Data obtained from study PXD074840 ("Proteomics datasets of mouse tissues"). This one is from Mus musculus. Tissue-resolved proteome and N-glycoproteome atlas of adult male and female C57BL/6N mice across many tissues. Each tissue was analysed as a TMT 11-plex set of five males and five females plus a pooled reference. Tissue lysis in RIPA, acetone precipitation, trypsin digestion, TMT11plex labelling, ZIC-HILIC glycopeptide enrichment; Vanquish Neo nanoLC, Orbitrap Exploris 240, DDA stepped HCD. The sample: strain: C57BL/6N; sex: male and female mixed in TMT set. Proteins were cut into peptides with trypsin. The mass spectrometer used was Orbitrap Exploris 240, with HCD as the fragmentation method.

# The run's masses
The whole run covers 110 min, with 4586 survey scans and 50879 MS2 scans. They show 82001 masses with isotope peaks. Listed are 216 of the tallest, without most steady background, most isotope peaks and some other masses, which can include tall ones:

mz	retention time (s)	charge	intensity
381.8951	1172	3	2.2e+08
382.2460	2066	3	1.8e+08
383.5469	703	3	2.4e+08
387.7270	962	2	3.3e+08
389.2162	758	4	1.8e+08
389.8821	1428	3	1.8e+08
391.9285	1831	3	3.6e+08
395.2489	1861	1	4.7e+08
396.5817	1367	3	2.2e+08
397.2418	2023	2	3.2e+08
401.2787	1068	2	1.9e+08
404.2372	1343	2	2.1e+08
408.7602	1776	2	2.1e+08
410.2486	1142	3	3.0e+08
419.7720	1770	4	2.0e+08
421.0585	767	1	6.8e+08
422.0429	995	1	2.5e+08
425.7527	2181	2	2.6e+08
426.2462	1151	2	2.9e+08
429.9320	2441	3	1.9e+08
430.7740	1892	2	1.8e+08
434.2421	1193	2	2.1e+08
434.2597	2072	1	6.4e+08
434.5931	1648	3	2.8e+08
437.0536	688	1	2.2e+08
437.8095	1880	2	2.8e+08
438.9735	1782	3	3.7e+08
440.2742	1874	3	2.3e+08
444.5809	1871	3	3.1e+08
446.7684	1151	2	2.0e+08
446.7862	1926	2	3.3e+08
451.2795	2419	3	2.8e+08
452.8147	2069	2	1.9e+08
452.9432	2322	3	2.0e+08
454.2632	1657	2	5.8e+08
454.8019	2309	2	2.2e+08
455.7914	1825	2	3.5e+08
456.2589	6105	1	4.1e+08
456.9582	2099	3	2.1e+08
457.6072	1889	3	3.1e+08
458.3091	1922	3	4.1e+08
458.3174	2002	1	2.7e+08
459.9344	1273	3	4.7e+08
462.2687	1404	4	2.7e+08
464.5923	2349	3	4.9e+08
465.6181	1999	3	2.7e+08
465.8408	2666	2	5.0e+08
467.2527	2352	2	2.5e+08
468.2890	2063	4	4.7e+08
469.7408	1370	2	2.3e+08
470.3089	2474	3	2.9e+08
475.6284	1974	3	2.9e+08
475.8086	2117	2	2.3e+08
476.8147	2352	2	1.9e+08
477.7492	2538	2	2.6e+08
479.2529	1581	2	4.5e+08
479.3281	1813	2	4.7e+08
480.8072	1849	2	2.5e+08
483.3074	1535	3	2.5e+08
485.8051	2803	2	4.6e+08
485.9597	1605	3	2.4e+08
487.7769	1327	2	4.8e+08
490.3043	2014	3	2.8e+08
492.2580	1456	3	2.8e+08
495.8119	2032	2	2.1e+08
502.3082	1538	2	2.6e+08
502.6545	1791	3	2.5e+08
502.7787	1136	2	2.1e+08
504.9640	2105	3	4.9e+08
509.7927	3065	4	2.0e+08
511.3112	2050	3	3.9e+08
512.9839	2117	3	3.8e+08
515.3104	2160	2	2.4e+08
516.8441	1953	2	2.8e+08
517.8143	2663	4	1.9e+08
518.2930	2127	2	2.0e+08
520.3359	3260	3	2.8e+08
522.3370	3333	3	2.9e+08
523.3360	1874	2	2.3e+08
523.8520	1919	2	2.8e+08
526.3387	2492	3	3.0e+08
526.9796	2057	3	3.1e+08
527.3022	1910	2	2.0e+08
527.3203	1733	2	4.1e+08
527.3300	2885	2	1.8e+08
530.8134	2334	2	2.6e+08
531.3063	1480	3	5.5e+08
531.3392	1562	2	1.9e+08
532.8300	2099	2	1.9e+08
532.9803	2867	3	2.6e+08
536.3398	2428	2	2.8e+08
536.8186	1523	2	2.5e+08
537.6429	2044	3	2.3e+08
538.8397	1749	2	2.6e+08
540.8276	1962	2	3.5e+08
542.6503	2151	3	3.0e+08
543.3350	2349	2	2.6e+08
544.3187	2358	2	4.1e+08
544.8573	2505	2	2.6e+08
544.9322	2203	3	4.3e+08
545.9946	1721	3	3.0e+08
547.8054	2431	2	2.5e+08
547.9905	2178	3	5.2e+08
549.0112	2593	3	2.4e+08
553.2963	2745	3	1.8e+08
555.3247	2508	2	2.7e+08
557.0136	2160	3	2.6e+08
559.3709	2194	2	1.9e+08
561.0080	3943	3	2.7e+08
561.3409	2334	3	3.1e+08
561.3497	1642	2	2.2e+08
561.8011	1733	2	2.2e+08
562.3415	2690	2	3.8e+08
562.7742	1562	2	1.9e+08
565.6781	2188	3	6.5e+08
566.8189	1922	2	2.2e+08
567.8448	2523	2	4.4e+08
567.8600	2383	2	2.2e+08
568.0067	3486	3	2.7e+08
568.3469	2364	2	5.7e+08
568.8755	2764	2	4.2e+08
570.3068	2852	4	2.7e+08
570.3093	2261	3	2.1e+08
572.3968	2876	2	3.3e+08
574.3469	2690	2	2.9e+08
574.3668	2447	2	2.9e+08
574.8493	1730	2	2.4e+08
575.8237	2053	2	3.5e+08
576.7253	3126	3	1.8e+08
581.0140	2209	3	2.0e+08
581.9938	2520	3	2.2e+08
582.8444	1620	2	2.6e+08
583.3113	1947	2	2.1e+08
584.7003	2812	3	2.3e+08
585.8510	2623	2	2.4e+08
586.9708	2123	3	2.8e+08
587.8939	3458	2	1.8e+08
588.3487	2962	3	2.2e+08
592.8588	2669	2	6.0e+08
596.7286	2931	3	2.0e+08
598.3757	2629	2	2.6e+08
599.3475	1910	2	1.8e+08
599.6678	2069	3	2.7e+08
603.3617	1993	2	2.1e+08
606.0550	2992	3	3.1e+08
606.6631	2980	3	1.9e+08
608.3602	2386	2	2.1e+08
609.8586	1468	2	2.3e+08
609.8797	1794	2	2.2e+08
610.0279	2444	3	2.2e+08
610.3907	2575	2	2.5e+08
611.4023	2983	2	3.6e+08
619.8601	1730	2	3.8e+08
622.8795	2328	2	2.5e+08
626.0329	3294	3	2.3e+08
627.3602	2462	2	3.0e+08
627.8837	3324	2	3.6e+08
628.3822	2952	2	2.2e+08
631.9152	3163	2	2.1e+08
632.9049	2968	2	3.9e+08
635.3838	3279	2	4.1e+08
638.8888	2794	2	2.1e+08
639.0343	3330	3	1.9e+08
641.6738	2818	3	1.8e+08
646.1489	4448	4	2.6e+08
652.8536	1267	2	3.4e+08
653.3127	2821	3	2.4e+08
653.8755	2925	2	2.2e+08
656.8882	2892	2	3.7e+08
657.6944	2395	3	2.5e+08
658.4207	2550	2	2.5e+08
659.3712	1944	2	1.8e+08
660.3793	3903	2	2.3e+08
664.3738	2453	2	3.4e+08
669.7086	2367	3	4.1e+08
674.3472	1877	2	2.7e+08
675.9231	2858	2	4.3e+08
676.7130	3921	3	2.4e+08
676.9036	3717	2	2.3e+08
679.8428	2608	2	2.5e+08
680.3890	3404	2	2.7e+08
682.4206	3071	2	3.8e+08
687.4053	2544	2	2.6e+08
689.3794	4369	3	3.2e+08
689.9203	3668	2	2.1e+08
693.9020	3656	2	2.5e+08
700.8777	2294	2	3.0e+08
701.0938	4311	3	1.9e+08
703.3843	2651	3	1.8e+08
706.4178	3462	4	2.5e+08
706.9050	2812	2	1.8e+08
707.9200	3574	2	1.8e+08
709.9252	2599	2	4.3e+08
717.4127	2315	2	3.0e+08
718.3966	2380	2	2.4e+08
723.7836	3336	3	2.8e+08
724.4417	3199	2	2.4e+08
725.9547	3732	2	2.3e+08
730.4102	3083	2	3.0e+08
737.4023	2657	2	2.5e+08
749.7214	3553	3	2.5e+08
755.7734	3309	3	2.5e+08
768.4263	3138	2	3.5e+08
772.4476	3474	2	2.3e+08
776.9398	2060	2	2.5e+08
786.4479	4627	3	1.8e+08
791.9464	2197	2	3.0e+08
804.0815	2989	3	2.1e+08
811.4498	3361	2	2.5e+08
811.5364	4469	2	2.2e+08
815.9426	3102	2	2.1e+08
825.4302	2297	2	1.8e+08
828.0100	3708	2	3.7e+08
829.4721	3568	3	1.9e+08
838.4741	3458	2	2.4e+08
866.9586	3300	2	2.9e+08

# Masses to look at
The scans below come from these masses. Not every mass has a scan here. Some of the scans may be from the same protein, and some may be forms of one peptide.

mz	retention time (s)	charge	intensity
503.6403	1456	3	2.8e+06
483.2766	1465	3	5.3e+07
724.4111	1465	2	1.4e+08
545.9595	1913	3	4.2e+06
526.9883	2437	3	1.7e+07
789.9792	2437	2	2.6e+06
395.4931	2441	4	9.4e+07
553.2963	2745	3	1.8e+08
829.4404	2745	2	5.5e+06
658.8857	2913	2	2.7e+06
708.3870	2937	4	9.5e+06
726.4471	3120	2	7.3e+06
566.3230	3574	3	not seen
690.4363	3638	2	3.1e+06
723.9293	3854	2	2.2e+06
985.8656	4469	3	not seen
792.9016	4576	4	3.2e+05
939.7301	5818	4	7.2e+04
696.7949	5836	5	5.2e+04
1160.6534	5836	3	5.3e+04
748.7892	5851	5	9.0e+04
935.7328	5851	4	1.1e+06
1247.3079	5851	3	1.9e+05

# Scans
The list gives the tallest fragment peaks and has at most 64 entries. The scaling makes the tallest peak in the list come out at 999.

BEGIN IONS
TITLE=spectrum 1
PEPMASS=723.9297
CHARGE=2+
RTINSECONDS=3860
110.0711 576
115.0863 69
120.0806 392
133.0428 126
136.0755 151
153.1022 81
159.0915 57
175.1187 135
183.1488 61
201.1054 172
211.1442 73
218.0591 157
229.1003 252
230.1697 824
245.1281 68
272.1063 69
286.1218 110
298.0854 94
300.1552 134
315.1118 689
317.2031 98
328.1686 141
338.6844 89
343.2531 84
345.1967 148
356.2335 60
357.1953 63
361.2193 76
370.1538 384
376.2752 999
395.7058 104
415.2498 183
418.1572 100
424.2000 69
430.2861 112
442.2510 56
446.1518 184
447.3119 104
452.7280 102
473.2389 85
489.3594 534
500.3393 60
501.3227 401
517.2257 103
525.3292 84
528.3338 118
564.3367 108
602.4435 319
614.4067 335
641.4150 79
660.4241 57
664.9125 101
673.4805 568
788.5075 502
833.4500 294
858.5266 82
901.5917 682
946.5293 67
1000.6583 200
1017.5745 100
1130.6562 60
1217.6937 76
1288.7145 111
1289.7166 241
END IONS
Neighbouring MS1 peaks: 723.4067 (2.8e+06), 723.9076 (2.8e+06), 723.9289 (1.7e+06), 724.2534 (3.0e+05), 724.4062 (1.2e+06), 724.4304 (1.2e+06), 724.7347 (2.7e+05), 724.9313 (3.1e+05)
Matched peaks:
175.1187,y(1)
361.2193,y(3)
833.4500,y(7)
946.5293,y(8)
1017.5745,y(9)
1130.6562,y(10)
317.2031,b(1)
430.2861,b(2)
501.3227,b(3)
614.4067,b(4)
858.5266,b(6)
473.2389,y(4)-NH3
120.0806,imm F
230.1697,intact tag
Peptide matches: {"[+229.1629]-SLAIPFVEVSR": 0.99}

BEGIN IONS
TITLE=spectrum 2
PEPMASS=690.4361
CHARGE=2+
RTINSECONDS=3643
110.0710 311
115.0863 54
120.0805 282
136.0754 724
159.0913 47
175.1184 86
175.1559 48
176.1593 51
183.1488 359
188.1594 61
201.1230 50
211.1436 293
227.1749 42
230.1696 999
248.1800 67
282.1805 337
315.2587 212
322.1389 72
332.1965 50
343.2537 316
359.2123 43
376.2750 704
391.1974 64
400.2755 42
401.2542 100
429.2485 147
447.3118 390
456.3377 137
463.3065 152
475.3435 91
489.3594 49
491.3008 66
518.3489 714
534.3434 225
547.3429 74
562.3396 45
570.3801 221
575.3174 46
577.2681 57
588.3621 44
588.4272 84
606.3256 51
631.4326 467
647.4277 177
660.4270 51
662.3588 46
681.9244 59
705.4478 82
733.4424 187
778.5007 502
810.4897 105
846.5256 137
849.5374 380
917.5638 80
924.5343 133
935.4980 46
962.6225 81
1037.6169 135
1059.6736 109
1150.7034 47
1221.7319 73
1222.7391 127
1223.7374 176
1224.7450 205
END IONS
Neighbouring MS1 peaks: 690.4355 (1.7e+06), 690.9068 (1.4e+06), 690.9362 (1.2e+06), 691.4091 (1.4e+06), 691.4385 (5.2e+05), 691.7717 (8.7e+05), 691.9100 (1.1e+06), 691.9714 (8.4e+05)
Matched peaks:
376.2750,y(1)
463.3065,y(2)
534.3434,y(3)
647.4277,y(4)
810.4897,y(5)
924.5343,y(6)
1037.6169,y(7)
343.2537,b(1)
456.3377,b(2)
570.3801,b(3)
733.4424,b(4)
846.5256,b(5)
917.5638,b(6)
315.2587,a(1)
705.4478,a(4)
681.9244,p-NH3++
391.1974,LNY internal
136.0754,imm Y
230.1696,intact tag
Peptide matches: {"[+229.1629]-ILNYIASK[+229.1629]": 0.99}

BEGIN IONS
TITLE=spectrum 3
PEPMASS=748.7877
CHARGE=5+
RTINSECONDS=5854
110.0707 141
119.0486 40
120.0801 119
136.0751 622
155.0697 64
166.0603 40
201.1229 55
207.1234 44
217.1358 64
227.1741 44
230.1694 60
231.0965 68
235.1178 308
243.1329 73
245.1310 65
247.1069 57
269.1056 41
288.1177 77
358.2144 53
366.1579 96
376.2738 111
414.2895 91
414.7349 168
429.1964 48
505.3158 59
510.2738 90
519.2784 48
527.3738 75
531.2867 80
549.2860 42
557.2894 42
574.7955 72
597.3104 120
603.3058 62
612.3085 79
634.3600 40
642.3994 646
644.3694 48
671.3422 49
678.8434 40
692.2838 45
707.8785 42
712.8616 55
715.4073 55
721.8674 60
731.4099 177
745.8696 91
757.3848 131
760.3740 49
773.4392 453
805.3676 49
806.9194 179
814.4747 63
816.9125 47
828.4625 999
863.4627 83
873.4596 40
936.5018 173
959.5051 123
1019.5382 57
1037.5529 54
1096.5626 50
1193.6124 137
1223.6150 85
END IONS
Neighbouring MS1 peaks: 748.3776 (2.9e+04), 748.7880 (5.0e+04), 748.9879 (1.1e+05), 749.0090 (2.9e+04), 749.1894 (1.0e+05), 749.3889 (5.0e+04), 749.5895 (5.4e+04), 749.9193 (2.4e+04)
Matched peaks:
376.2738,y(1)
505.3158,y(2)
634.3600,y(3)
731.4099,y(4)
828.4625,y(5)
414.7349,y(5)++
959.5051,y(6)
1096.5626,y(7)
1193.6124,y(8)
597.3104,y(8)++
678.8434,y(9)++
760.3740,y(10)++
816.9125,y(11)++
873.4596,y(12)++
414.2895,b(2)
527.3738,b(3)
642.3994,b(4)
773.4392,b(5)
936.5018,b(6)
1037.5529,b(7)
1223.6150,b(9)
1019.5382,b(7)-H2O
207.1234,PH-CO internal
217.1358,IM-CO internal
227.1741,II internal
231.0965,TE internal
235.1178,PH internal
243.1329,LE internal
245.1310,IM internal
269.1056,HM internal
288.1177,TEG internal
358.2144,IMI internal
366.1579,PHM internal
429.1964,ADLE internal
110.0707,imm H
136.0751,imm Y
230.1694,intact tag
Peptide matches: {"[+229.1629]-AIIDMYTEGVADLEIMILYYPHMPPEEK[+229.1629]": 0.99}
Likely interfering peptide: [+229.1629]-IAGC[+57.0215]LHMTVETAVLIETLVALGAEVR [z=4] - y(5) 531.2867, y(6) 644.3694, y(7) 715.4073, y(8) 814.4747

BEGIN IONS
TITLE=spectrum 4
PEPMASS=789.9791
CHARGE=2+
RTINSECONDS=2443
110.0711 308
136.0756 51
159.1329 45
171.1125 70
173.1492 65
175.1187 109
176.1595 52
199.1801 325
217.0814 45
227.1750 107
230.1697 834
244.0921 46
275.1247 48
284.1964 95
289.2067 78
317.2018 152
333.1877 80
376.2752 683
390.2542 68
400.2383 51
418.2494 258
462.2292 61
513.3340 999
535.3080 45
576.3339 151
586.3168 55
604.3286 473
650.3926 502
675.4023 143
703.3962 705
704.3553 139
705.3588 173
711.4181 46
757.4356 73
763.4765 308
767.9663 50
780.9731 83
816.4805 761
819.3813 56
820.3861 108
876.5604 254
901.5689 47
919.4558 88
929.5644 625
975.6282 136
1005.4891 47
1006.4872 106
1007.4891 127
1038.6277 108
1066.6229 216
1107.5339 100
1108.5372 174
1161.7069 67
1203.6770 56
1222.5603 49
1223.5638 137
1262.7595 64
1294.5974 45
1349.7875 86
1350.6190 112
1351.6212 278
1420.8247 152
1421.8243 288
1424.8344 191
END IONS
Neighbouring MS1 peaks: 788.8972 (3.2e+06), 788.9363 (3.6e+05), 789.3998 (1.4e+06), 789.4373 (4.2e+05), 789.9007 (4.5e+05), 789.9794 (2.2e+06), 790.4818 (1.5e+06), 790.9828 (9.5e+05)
Matched peaks:
376.2752,y(1)
513.3340,y(2)
650.3926,y(3)
763.4765,y(4)
876.5604,y(5)
975.6282,y(6)
1161.7069,y(7)
1262.7595,y(8)
317.2018,b(1)
418.2494,b(2)
604.3286,b(3)
703.3962,b(4)
816.4805,b(5)
929.5644,b(6)
1066.6229,b(7)
1203.6770,b(8)
400.2383,b(2)-H2O
586.3168,b(3)-H2O
289.2067,a(1)
390.2542,a(2)
576.3339,a(3)
675.4023,a(4)
901.5689,a(6)
1038.6277,a(7)
780.9731,p-H2O++
199.1801,IL-CO internal
227.1750,IL internal
275.1247,HH internal
110.0711,imm H
230.1697,intact tag
Peptide matches: {"[+229.1629]-STWVILHHK[+229.1629]": 0.99}

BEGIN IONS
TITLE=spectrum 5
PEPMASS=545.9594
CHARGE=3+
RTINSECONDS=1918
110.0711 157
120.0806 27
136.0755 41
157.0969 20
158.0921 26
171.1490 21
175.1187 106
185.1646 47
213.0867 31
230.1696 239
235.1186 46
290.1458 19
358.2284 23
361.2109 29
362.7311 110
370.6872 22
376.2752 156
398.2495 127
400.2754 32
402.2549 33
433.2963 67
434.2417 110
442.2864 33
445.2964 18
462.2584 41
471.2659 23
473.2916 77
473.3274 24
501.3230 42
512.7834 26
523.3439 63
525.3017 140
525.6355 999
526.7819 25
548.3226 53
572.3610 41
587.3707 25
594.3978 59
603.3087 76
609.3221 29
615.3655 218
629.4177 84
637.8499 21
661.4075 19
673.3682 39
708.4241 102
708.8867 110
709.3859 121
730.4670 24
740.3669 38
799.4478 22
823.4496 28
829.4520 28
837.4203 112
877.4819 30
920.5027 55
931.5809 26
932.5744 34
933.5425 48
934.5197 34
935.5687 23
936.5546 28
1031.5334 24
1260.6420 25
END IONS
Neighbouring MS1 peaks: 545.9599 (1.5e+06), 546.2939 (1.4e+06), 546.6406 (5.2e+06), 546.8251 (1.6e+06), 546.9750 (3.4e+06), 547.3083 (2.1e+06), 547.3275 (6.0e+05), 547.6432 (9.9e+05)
Matched peaks:
175.1187,y(1)
290.1458,y(2)
603.3087,y(5)
740.3669,y(6)
370.6872,y(6)++
837.4203,y(7)
400.2754,b(2)
501.3230,b(3)
615.3655,b(4)
799.4478,b(6)
158.0921,y(1)-NH3
473.3274,a(3)
587.3707,a(4)
110.0711,imm H
230.1696,intact tag
Peptide matches: {"[+229.1629]-GLTNPSPHALEDR": 0.99}

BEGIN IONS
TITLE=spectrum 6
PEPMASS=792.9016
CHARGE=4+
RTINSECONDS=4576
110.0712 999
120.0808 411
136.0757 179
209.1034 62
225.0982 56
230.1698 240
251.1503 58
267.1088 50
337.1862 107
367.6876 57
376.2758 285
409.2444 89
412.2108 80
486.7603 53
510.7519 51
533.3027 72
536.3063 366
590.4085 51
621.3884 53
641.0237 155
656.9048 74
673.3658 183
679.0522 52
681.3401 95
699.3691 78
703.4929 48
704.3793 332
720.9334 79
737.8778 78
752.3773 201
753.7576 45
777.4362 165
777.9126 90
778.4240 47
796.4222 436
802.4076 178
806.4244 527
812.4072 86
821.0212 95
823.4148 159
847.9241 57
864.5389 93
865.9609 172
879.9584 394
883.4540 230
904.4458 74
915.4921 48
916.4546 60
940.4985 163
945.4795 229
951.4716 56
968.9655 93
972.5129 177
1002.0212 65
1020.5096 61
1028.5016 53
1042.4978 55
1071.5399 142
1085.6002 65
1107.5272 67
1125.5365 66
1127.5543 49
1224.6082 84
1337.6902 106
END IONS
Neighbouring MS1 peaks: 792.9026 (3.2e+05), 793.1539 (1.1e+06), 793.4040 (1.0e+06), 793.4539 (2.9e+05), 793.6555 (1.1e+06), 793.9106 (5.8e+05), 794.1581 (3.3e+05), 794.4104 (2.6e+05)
Matched peaks:
376.2758,y(1)
536.3063,y(2)
673.3658,y(3)
337.1862,y(3)++
802.4076,y(4)
915.4921,y(5)
972.5129,y(6)
486.7603,y(6)++
1085.6002,y(7)
812.4072,y(11)++
847.9241,y(12)++
916.4546,y(13)++
681.3401,b(5)
752.3773,b(6)
823.4148,b(7)
951.4716,b(8)
1125.5365,b(10)
1224.6082,b(11)
1337.6902,b(12)
737.8778,b(13)++
904.4458,b(16)++
968.9655,b(17)++
1042.4978,b(18)++
1127.5543,b(20)++
1107.5272,b(10)-H2O
209.1034,HA internal
251.1503,LH internal
267.1088,EH internal
110.0712,imm H
120.0808,imm F
136.0757,imm Y
230.1698,intact tag
Peptide matches: {"[+229.1629]-YSGGSAAQSSVLHAFDEFLGIEHC[+57.0215]K[+229.1629]": 0.99}

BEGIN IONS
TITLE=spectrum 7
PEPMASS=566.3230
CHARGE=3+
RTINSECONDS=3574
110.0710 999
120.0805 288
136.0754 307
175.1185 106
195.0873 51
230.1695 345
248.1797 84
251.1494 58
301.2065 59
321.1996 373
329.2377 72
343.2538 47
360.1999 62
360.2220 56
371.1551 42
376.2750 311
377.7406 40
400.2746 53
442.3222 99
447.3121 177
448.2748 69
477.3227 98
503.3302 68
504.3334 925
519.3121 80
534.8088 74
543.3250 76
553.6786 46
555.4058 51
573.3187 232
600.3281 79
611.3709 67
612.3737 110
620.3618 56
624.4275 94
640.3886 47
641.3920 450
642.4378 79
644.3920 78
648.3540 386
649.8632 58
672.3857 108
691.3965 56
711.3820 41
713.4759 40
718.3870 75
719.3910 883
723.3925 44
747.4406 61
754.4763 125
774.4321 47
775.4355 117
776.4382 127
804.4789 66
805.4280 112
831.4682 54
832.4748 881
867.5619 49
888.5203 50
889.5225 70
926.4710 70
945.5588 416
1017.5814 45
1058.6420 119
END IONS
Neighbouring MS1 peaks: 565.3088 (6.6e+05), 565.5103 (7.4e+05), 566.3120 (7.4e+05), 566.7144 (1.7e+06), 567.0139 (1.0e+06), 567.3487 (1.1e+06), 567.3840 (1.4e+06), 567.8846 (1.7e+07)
Matched peaks: -
Peptide matches: unidentified
Several fragments fit a peptide of similar m/z: [+229.1629]-AFAEALLLHGAK[+229.1629] [z=3] - y(1) 376.2750, y(2) 447.3121, b(2) 448.2748, y(3) 504.3334, b(3) 519.3121, y(4) 641.3920, b(4) 648.3540, b(5) 719.3910, y(5) 754.4763, b(6) 832.4748, y(6) 867.5619, b(7) 945.5588, b(8) 1058.6420

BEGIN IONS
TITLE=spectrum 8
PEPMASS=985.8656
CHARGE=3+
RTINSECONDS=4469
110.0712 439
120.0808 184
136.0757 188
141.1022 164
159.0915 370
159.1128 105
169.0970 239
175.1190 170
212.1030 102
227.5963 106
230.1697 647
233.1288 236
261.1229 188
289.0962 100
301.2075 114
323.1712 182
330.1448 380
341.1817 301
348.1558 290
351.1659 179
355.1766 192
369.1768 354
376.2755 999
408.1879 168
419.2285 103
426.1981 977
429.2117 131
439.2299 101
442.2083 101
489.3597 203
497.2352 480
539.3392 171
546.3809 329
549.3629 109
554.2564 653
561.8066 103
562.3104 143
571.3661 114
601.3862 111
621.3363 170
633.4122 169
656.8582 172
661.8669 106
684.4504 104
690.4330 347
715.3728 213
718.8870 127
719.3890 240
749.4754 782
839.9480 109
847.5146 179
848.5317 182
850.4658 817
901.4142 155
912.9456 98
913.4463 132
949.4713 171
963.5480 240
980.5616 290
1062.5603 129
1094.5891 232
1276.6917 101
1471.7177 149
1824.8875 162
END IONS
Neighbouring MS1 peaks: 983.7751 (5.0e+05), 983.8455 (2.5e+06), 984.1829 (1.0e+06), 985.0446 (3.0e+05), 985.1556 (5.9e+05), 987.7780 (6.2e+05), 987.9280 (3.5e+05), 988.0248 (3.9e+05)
Matched peaks:
175.1190,y(1)
715.3728,y(7)
949.4713,y(9)
1062.5603,y(10)
1276.6917,y(12)
561.8066,b(8)++
661.8669,b(10)++
718.8870,b(11)++
839.9480,b(13)++
120.0808,imm F
230.1697,intact tag
562.3104,b(8)++ isotope
719.3890,b(11)++ isotope
Peptide matches: {"[+229.1629]-RNPEGPLEISNLETIISFPGGESLR as its M+1 isotope": 0.90}

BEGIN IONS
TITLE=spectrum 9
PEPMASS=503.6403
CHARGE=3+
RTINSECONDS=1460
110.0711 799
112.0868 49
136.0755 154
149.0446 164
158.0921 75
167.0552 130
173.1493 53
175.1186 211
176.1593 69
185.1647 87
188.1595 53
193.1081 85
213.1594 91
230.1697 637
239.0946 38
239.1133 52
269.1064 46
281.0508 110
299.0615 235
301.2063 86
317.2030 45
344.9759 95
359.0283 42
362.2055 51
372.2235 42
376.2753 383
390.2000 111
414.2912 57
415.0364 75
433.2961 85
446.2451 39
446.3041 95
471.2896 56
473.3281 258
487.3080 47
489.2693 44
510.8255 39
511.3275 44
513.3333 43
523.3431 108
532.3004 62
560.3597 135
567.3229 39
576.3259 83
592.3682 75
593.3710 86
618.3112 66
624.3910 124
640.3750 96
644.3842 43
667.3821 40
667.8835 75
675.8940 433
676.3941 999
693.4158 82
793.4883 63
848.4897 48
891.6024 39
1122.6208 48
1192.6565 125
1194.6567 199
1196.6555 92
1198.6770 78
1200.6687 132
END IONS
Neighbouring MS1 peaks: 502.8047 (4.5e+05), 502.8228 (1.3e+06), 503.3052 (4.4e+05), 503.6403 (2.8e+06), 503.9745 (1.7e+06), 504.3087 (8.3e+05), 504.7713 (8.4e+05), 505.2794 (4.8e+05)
Matched peaks:
376.2753,y(1)
891.6024,y(4)
446.3041,y(4)++
510.8255,y(5)++
560.3597,y(6)++
390.2000,b(1)
489.2693,b(2)
618.3112,b(3)
567.3229,b(6)++
362.2055,a(1)
230.1697,intact tag
511.3275,y(5)++ isotope
Peptide matches: {"[+229.1629]-C[+57.0215]VESAK[+229.1629]K[+229.1629]": 0.90}

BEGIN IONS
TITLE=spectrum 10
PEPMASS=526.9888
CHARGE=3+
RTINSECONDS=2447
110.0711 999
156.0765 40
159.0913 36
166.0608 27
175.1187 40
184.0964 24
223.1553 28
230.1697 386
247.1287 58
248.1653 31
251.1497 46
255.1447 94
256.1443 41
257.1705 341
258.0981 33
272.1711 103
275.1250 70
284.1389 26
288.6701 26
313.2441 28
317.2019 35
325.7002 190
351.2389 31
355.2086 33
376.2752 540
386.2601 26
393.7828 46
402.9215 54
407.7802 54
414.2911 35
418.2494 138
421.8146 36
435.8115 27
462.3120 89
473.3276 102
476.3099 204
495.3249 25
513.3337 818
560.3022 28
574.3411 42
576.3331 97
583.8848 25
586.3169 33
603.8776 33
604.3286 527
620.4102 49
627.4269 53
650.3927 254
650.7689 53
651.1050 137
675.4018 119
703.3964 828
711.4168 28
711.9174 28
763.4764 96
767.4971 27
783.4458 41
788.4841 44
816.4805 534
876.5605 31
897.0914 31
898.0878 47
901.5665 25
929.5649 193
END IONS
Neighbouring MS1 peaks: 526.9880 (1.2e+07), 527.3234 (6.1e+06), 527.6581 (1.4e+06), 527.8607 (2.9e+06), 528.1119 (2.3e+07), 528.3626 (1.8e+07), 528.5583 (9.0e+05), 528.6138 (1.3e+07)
Same neutral mass as scan 4, at another charge and at about the same time. Recurring here: scan 4's b(4), b(5), b(6), y(1), y(2), y(3), y(4) and y(5).
Matched peaks:
376.2752,y(1)
513.3337,y(2)
257.1705,y(2)++
650.3927,y(3)
325.7002,y(3)++
763.4764,y(4)
876.5605,y(5)
317.2019,b(1)
418.2494,b(2)
604.3286,b(3)
703.3964,b(4)
816.4805,b(5)
929.5649,b(6)
495.3249,y(2)-H2O
586.3169,b(3)-H2O
576.3331,a(3)
675.4018,a(4)
788.4841,a(5)
901.5665,a(6)
223.1553,LH-CO internal
247.1287,HH-CO internal
251.1497,LH internal
275.1250,HH internal
110.0711,imm H
159.0913,imm W
230.1697,intact tag
Peptide matches: {"[+229.1629]-STWVILHHK[+229.1629]": 0.99}

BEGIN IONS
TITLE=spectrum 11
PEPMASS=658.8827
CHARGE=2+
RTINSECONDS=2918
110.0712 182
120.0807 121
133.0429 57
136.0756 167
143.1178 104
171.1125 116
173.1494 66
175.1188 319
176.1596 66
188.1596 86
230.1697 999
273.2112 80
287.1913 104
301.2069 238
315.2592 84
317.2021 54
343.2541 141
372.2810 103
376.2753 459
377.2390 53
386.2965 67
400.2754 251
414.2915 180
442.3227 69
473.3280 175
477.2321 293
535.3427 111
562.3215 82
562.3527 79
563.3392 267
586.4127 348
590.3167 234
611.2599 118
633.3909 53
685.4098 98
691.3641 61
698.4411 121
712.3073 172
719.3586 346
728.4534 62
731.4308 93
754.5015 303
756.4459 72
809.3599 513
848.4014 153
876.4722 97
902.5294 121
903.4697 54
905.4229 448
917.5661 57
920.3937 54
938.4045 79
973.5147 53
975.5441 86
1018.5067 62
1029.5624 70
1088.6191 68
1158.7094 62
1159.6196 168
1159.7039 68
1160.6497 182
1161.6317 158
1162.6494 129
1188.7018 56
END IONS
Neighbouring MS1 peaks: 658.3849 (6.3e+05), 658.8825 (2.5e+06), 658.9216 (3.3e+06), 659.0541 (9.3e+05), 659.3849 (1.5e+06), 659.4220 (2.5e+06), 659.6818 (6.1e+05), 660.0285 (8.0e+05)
Matched peaks:
175.1188,y(1)
903.4697,y(8)
301.2069,b(1)
414.2915,b(2)
698.4411,b(5)
1029.5624,b(8)
273.2112,a(1)
386.2965,a(2)
230.1697,intact tag
Peptide matches: {"[+229.1629]-ALVQGMEAIR": 0.90}
Likely interfering peptide: [+229.1629]-GLYPAPLK[+229.1629] [z=2] - y(1) 376.2753, b(2) 400.2754, b(3) 563.3392, y(3) 586.4127, b(5) 731.4308, y(5) 754.5015, y(6) 917.5661

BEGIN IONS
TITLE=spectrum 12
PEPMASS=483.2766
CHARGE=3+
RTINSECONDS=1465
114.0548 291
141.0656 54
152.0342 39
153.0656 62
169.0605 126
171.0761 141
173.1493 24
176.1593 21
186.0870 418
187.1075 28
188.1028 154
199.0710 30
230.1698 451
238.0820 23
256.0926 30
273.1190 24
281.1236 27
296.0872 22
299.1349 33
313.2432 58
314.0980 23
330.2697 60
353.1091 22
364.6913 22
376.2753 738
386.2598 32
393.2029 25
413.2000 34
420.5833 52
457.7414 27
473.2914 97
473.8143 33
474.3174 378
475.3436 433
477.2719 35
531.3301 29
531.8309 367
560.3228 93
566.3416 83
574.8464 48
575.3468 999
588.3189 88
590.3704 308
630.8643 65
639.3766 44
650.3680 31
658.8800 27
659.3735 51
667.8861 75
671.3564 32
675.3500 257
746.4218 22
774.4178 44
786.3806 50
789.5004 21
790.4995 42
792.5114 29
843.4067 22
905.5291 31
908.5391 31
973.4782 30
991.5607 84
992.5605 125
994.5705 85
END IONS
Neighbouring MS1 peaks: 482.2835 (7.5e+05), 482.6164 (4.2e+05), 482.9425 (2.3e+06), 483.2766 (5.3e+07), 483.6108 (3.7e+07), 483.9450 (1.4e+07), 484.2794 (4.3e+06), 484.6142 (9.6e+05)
Matched peaks:
376.2753,y(1)
475.3436,y(2)
590.3704,y(3)
474.3174,y(4)++
531.8309,y(5)++
575.3468,y(6)++
639.3766,y(7)++
667.8861,y(8)++
114.0548,b(1)
171.0761,b(2)
299.1349,b(3)
973.4782,b(7)
566.3416,y(6)-H2O++
630.8643,y(7)-NH3++
658.8800,y(8)-H2O++
659.3735,y(8)-NH3++
153.0656,b(2)-H2O
281.1236,b(3)-H2O
477.2719,p-H2O+++
186.0870,GQ internal
273.1190,GQS internal
473.2914,DK[+229.1629] internal
560.3228,SDK[+229.1629] internal
588.3189,DK[+229.1629]D internal
675.3500,SDK[+229.1629]D internal
230.1698,intact tag
Peptide matches: {"[+42.0106]-AGQSDK[+229.1629]DVK[+229.1629]": 0.99}

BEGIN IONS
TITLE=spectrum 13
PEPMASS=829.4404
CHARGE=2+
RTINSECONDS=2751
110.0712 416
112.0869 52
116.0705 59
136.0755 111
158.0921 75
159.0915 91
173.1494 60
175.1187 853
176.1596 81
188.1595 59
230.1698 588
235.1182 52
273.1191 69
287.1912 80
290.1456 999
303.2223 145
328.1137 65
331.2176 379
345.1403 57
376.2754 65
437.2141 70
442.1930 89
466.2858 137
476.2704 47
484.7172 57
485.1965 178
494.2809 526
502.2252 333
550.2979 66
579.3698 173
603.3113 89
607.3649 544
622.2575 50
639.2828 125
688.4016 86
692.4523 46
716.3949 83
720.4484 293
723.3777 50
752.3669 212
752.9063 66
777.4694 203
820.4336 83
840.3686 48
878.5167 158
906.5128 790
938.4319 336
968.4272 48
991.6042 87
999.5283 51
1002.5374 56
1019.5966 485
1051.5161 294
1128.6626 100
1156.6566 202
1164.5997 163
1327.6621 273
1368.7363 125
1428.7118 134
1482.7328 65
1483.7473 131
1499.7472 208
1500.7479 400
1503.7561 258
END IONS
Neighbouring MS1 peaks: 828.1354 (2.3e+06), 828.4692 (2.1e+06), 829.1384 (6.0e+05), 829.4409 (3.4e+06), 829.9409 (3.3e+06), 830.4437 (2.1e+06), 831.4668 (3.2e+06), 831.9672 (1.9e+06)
Matched peaks:
175.1187,y(1)
290.1456,y(2)
502.2252,y(4)
639.2828,y(5)
752.3669,y(6)
938.4319,y(8)
1051.5161,y(9)
1164.5997,y(10)
1327.6621,y(11)
331.2176,b(1)
494.2809,b(2)
607.3649,b(3)
720.4484,b(4)
777.4694,b(5)
906.5128,b(6)
1019.5966,b(7)
1156.6566,b(8)
1368.7363,b(10)
158.0921,y(1)-NH3
273.1191,y(2)-NH3
485.1965,y(4)-NH3
622.2575,y(5)-NH3
476.2704,b(2)-H2O
303.2223,a(1)
466.2858,a(2)
579.3698,a(3)
692.4523,a(4)
878.5167,a(6)
991.6042,a(7)
1128.6626,a(8)
820.4336,p-H2O++
235.1182,HP internal
328.1137,PDD internal
437.2141,GELH internal
110.0712,imm H
112.0869,imm R-NH3
136.0755,imm Y
230.1698,intact tag
Peptide matches: {"[+229.1629]-TYIIGELHPDDR": 0.99}

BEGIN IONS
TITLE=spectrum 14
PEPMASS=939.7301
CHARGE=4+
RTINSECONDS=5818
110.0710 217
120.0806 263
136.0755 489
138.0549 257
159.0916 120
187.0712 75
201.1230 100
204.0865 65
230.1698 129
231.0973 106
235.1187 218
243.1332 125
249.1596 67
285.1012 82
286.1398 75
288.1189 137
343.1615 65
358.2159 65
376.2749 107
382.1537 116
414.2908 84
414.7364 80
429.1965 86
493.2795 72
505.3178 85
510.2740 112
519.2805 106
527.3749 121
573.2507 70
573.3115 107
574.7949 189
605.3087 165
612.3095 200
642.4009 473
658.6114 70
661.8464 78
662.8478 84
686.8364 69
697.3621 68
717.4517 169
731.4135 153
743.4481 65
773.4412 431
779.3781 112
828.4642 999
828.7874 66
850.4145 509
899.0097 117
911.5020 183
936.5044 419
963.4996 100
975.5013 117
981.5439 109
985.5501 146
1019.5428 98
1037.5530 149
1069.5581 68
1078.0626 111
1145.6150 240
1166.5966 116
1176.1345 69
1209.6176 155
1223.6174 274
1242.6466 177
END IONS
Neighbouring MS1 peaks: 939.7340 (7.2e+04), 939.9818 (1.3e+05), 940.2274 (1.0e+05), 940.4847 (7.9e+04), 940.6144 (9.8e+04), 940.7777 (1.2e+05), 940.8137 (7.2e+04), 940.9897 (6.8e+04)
Compared with scan 3, the neutral mass is about 15.99 Da heavier. Recurring here: that scan's b(6), b(7), b(9), y(1), y(2), y(4), y(5) and y(5)++. Moved by the same mass, divided by the ion's charge: scan 3's y(6) to 975.5013, y(8) to 1209.6176, y(8)++ to 605.3087, y(9)++ to 686.8364.
Matched peaks:
376.2749,y(1)
505.3178,y(2)
731.4135,y(4)
828.4642,y(5)
414.7364,y(5)++
975.5013,y(6)
1209.6176,y(8)
605.3087,y(8)++
686.8364,y(9)++
414.2908,b(2)
527.3749,b(3)
642.4009,b(4)
773.4412,b(5)
936.5044,b(6)
1037.5530,b(7)
1166.5966,b(8)
1223.6174,b(9)
911.5020,y(6)-CH4SO
1145.6150,y(8)-CH4SO
573.3115,y(8)-CH4SO++
1019.5428,b(7)-H2O
187.0712,EG internal
231.0973,TE internal
235.1187,PH internal
243.1332,LE internal
285.1012,HM[+15.9949] internal
286.1398,EGV internal
288.1189,TEG internal
343.1615,GVAD internal
358.2159,IMI internal
382.1537,PHM[+15.9949] internal
429.1965,ADLE internal
110.0710,imm H
136.0755,imm Y
230.1698,intact tag
Peptide matches: {"[+229.1629]-AIIDMYTEGVADLEIMILYYPHM[+15.9949]PPEEK[+229.1629]": 0.99}

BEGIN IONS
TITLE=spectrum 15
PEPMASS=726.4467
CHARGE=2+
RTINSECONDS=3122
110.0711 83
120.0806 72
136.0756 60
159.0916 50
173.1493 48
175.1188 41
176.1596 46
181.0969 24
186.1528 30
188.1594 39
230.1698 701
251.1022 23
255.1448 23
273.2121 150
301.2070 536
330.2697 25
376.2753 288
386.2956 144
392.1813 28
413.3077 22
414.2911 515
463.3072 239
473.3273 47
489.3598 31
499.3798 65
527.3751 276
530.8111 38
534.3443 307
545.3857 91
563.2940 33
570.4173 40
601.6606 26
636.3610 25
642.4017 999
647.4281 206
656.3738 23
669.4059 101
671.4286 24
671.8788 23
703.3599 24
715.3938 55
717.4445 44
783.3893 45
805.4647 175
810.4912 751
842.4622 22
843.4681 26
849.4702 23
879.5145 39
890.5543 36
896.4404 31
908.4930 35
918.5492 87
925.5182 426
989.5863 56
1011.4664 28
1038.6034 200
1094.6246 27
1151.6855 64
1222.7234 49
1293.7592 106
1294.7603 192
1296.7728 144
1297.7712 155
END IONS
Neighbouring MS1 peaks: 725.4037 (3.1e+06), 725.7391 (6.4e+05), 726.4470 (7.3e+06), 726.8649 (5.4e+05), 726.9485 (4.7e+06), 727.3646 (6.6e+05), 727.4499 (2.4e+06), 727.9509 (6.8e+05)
Against scan 2, the neutral mass is about 72.02 Da heavier. Recurring here: that scan's y(1), y(2), y(3), y(4) and y(5). Shifted by that mass: scan 2's b(3) to 642.4017 (b(4) here), b(4) to 805.4647 (b(5) here), b(5) to 918.5492 (b(6) here), b(6) to 989.5863 (b(7) here).
Matched peaks:
376.2753,y(1)
463.3072,y(2)
534.3443,y(3)
647.4281,y(4)
810.4912,y(5)
925.5182,y(6)
1038.6034,y(7)
1151.6855,y(8)
301.2070,b(1)
414.2911,b(2)
527.3751,b(3)
642.4017,b(4)
805.4647,b(5)
918.5492,b(6)
989.5863,b(7)
908.4930,y(6)-NH3
273.2121,a(1)
386.2956,a(2)
499.3798,a(3)
890.5543,a(6)
717.4445,p-H2O++
392.1813,LN[+0.9840]Y internal
136.0756,imm Y
230.1698,intact tag
Peptide matches: {"[+229.1629]-AILN[+0.9840]YIASK[+229.1629]": 0.99}

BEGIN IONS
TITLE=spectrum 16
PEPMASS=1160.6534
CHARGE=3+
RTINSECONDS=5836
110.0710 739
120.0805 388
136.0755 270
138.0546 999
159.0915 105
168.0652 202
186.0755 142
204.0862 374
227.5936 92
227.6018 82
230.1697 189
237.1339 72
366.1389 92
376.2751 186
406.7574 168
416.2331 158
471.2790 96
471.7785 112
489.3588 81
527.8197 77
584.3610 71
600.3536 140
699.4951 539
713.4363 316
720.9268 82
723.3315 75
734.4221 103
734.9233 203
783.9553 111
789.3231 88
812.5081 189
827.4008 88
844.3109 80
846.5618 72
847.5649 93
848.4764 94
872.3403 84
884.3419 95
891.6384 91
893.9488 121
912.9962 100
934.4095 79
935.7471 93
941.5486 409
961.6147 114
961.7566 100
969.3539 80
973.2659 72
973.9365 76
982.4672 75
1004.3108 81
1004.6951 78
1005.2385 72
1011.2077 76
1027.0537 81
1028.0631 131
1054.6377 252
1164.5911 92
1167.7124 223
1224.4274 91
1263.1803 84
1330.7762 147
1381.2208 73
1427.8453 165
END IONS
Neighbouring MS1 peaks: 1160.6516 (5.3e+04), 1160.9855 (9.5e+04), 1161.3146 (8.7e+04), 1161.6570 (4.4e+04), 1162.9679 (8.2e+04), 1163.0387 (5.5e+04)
Matched peaks:
376.2751,y(1)
489.3588,y(2)
699.4951,y(4)
846.5618,y(5)
1427.8453,y(11)
416.2331,b(2)
600.3536,b(4)
713.4363,b(5)
812.5081,b(6)
941.5486,b(7)
1054.6377,b(8)
1167.7124,b(9)
1330.7762,b(10)
734.4221,b(11)++
783.9553,b(12)++
848.4764,b(13)++
912.9962,b(14)++
1027.0537,b(16)++
237.1339,HV internal
110.0710,imm H
120.0805,imm F
136.0755,imm Y
230.1697,intact tag
Peptide matches: {"[+229.1629]-ADIALVELLYHVEELDPGVVDNFPLLK[+229.1629]": 0.99}

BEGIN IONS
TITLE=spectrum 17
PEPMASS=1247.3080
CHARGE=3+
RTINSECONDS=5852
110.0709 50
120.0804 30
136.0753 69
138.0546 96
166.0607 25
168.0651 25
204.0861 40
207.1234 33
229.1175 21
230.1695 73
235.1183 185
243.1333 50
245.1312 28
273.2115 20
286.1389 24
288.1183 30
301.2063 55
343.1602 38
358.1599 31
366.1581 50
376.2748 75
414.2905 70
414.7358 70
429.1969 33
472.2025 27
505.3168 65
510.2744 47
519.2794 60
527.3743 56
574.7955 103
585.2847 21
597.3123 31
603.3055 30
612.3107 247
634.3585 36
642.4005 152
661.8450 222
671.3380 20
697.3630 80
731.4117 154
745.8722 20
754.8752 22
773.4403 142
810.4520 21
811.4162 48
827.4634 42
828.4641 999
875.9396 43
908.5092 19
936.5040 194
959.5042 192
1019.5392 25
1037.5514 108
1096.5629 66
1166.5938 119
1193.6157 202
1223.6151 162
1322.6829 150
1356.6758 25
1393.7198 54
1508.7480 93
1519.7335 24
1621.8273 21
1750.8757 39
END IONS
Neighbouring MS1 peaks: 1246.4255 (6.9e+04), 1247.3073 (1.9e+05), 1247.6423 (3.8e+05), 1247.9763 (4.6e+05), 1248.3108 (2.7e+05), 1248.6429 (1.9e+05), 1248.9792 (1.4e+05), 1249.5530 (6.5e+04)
Same neutral mass as scan 3, at another charge and at about the same time. Shared peaks include scan 3's y(3), y(4), y(5), y(5)++, y(6), y(7), y(8) and y(8)++.
Matched peaks:
376.2748,y(1)
505.3168,y(2)
634.3585,y(3)
731.4117,y(4)
828.4641,y(5)
414.7358,y(5)++
959.5042,y(6)
1096.5629,y(7)
1193.6157,y(8)
597.3123,y(8)++
1356.6758,y(9)
1519.7335,y(10)
301.2063,b(1)
414.2905,b(2)
527.3743,b(3)
642.4005,b(4)
773.4403,b(5)
936.5040,b(6)
1037.5514,b(7)
1166.5938,b(8)
1223.6151,b(9)
1322.6829,b(10)
1393.7198,b(11)
1508.7480,b(12)
1621.8273,b(13)
1750.8757,b(14)
810.4520,y(5)-H2O
1019.5392,b(7)-H2O
273.2115,a(1)
908.5092,a(6)
207.1234,PH-CO internal
229.1175,ID internal
235.1183,PH internal
243.1333,LE internal
245.1312,IM internal
286.1389,EGV internal
288.1183,TEG internal
343.1602,GVAD internal
358.1599,DLE internal
366.1581,PHM internal
429.1969,ADLE internal
110.0709,imm H
136.0753,imm Y
230.1695,intact tag
Peptide matches: {"[+229.1629]-AIIDMYTEGVADLEIMILYYPHMPPEEK[+229.1629]": 0.99}

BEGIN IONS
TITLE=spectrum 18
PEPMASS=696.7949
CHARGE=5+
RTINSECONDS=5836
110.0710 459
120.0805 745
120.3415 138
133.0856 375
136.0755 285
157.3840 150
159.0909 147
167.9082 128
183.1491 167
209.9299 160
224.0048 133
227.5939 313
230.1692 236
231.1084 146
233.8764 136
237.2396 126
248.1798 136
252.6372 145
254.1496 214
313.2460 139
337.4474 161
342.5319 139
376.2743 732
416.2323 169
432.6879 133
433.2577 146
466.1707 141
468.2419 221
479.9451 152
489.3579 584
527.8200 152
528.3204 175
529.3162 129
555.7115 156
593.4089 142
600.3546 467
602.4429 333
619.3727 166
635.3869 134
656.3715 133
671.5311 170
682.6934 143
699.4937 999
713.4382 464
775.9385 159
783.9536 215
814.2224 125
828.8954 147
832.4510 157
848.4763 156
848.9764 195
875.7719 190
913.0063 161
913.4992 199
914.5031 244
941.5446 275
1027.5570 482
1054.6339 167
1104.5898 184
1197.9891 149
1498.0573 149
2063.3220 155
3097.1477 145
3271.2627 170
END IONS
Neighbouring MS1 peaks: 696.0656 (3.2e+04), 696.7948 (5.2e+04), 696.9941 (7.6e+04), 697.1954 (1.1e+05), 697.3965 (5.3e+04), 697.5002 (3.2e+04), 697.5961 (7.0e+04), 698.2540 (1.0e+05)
Same neutral mass as scan 16, at another charge and at about the same time. The peaks in common include that scan's b(7), b(8), b(12)++, b(13)++, b(14)++, y(1), y(2) and y(4).
Matched peaks:
376.2743,y(1)
489.3579,y(2)
602.4429,y(3)
699.4937,y(4)
416.2323,b(2)
529.3162,b(3)
600.3546,b(4)
713.4382,b(5)
941.5446,b(7)
1054.6339,b(8)
783.9536,b(12)++
848.4763,b(13)++
913.0063,b(14)++
254.1496,PGV internal
468.2419,PGVVD internal
110.0710,imm H
120.0805,imm F
136.0755,imm Y
230.1692,intact tag
848.9764,b(13)++ isotope
Peptide matches: {"[+229.1629]-ADIALVELLYHVEELDPGVVDNFPLLK[+229.1629]": 0.99}

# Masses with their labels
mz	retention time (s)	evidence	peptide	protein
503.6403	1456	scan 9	[+229.1629]-C[+57.0215]VESAK[+229.1629]K[+229.1629]	Gsta3
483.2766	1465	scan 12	[+42.0106]-AGQSDK[+229.1629]DVK[+229.1629]	Cyb5a
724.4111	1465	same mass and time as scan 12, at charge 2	[+42.0106]-AGQSDK[+229.1629]DVK[+229.1629]	Cyb5a
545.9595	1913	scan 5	[+229.1629]-GLTNPSPHALEDR	Ido2
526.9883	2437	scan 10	[+229.1629]-STWVILHHK[+229.1629]	Cyb5a
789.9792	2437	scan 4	[+229.1629]-STWVILHHK[+229.1629]	Cyb5a
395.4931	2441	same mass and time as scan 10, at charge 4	[+229.1629]-STWVILHHK[+229.1629]	Cyb5a
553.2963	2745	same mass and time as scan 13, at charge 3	[+229.1629]-TYIIGELHPDDR	Cyb5a
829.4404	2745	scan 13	[+229.1629]-TYIIGELHPDDR	Cyb5a
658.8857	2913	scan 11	[+229.1629]-ALVQGMEAIR	Ido2
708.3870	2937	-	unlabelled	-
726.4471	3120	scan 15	[+229.1629]-AILN[+0.9840]YIASK[+229.1629]	Gsta3
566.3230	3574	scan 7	unlabelled	-
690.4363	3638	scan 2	[+229.1629]-ILNYIASK[+229.1629]	Gsta3
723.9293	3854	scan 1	[+229.1629]-SLAIPFVEVSR	Ido2
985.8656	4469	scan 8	[+229.1629]-RNPEGPLEISNLETIISFPGGESLR as its M+1 isotope	Ido2
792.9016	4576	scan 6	[+229.1629]-YSGGSAAQSSVLHAFDEFLGIEHC[+57.0215]K[+229.1629]	Ido2
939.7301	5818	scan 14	[+229.1629]-AIIDMYTEGVADLEIMILYYPHM[+15.9949]PPEEK[+229.1629]	Gsta3
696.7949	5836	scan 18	[+229.1629]-ADIALVELLYHVEELDPGVVDNFPLLK[+229.1629]	Gsta3
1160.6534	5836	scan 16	[+229.1629]-ADIALVELLYHVEELDPGVVDNFPLLK[+229.1629]	Gsta3
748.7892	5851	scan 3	[+229.1629]-AIIDMYTEGVADLEIMILYYPHMPPEEK[+229.1629]	Gsta3
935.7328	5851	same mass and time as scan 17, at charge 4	[+229.1629]-AIIDMYTEGVADLEIMILYYPHMPPEEK[+229.1629]	Gsta3
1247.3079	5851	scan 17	[+229.1629]-AIIDMYTEGVADLEIMILYYPHMPPEEK[+229.1629]	Gsta3

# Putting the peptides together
- Scans 1, 5, 6, 8 and 11: 5 peptides of Indoleamine 2,3-dioxygenase 2 (Ido2, Q8R0V5). These scans cover residues 110-120, 141-165, 184-193, 263-287 and 366-378 of its 405 residues.
- Scans 2, 3, 9, 14, 15, 16, 17 and 18: 5 peptides of Glutathione S-transferase A3 (Gsta3, P30115). These scans cover residues 70-78, 90-117, 156-182 and 212-218 of its 221 residues.
- Scans 4, 10, 12 and 13: 3 peptides of Cytochrome b5 (Cyb5a, P56395). These scans cover residues 2-10, 25-33 and 78-89 of its 134 residues.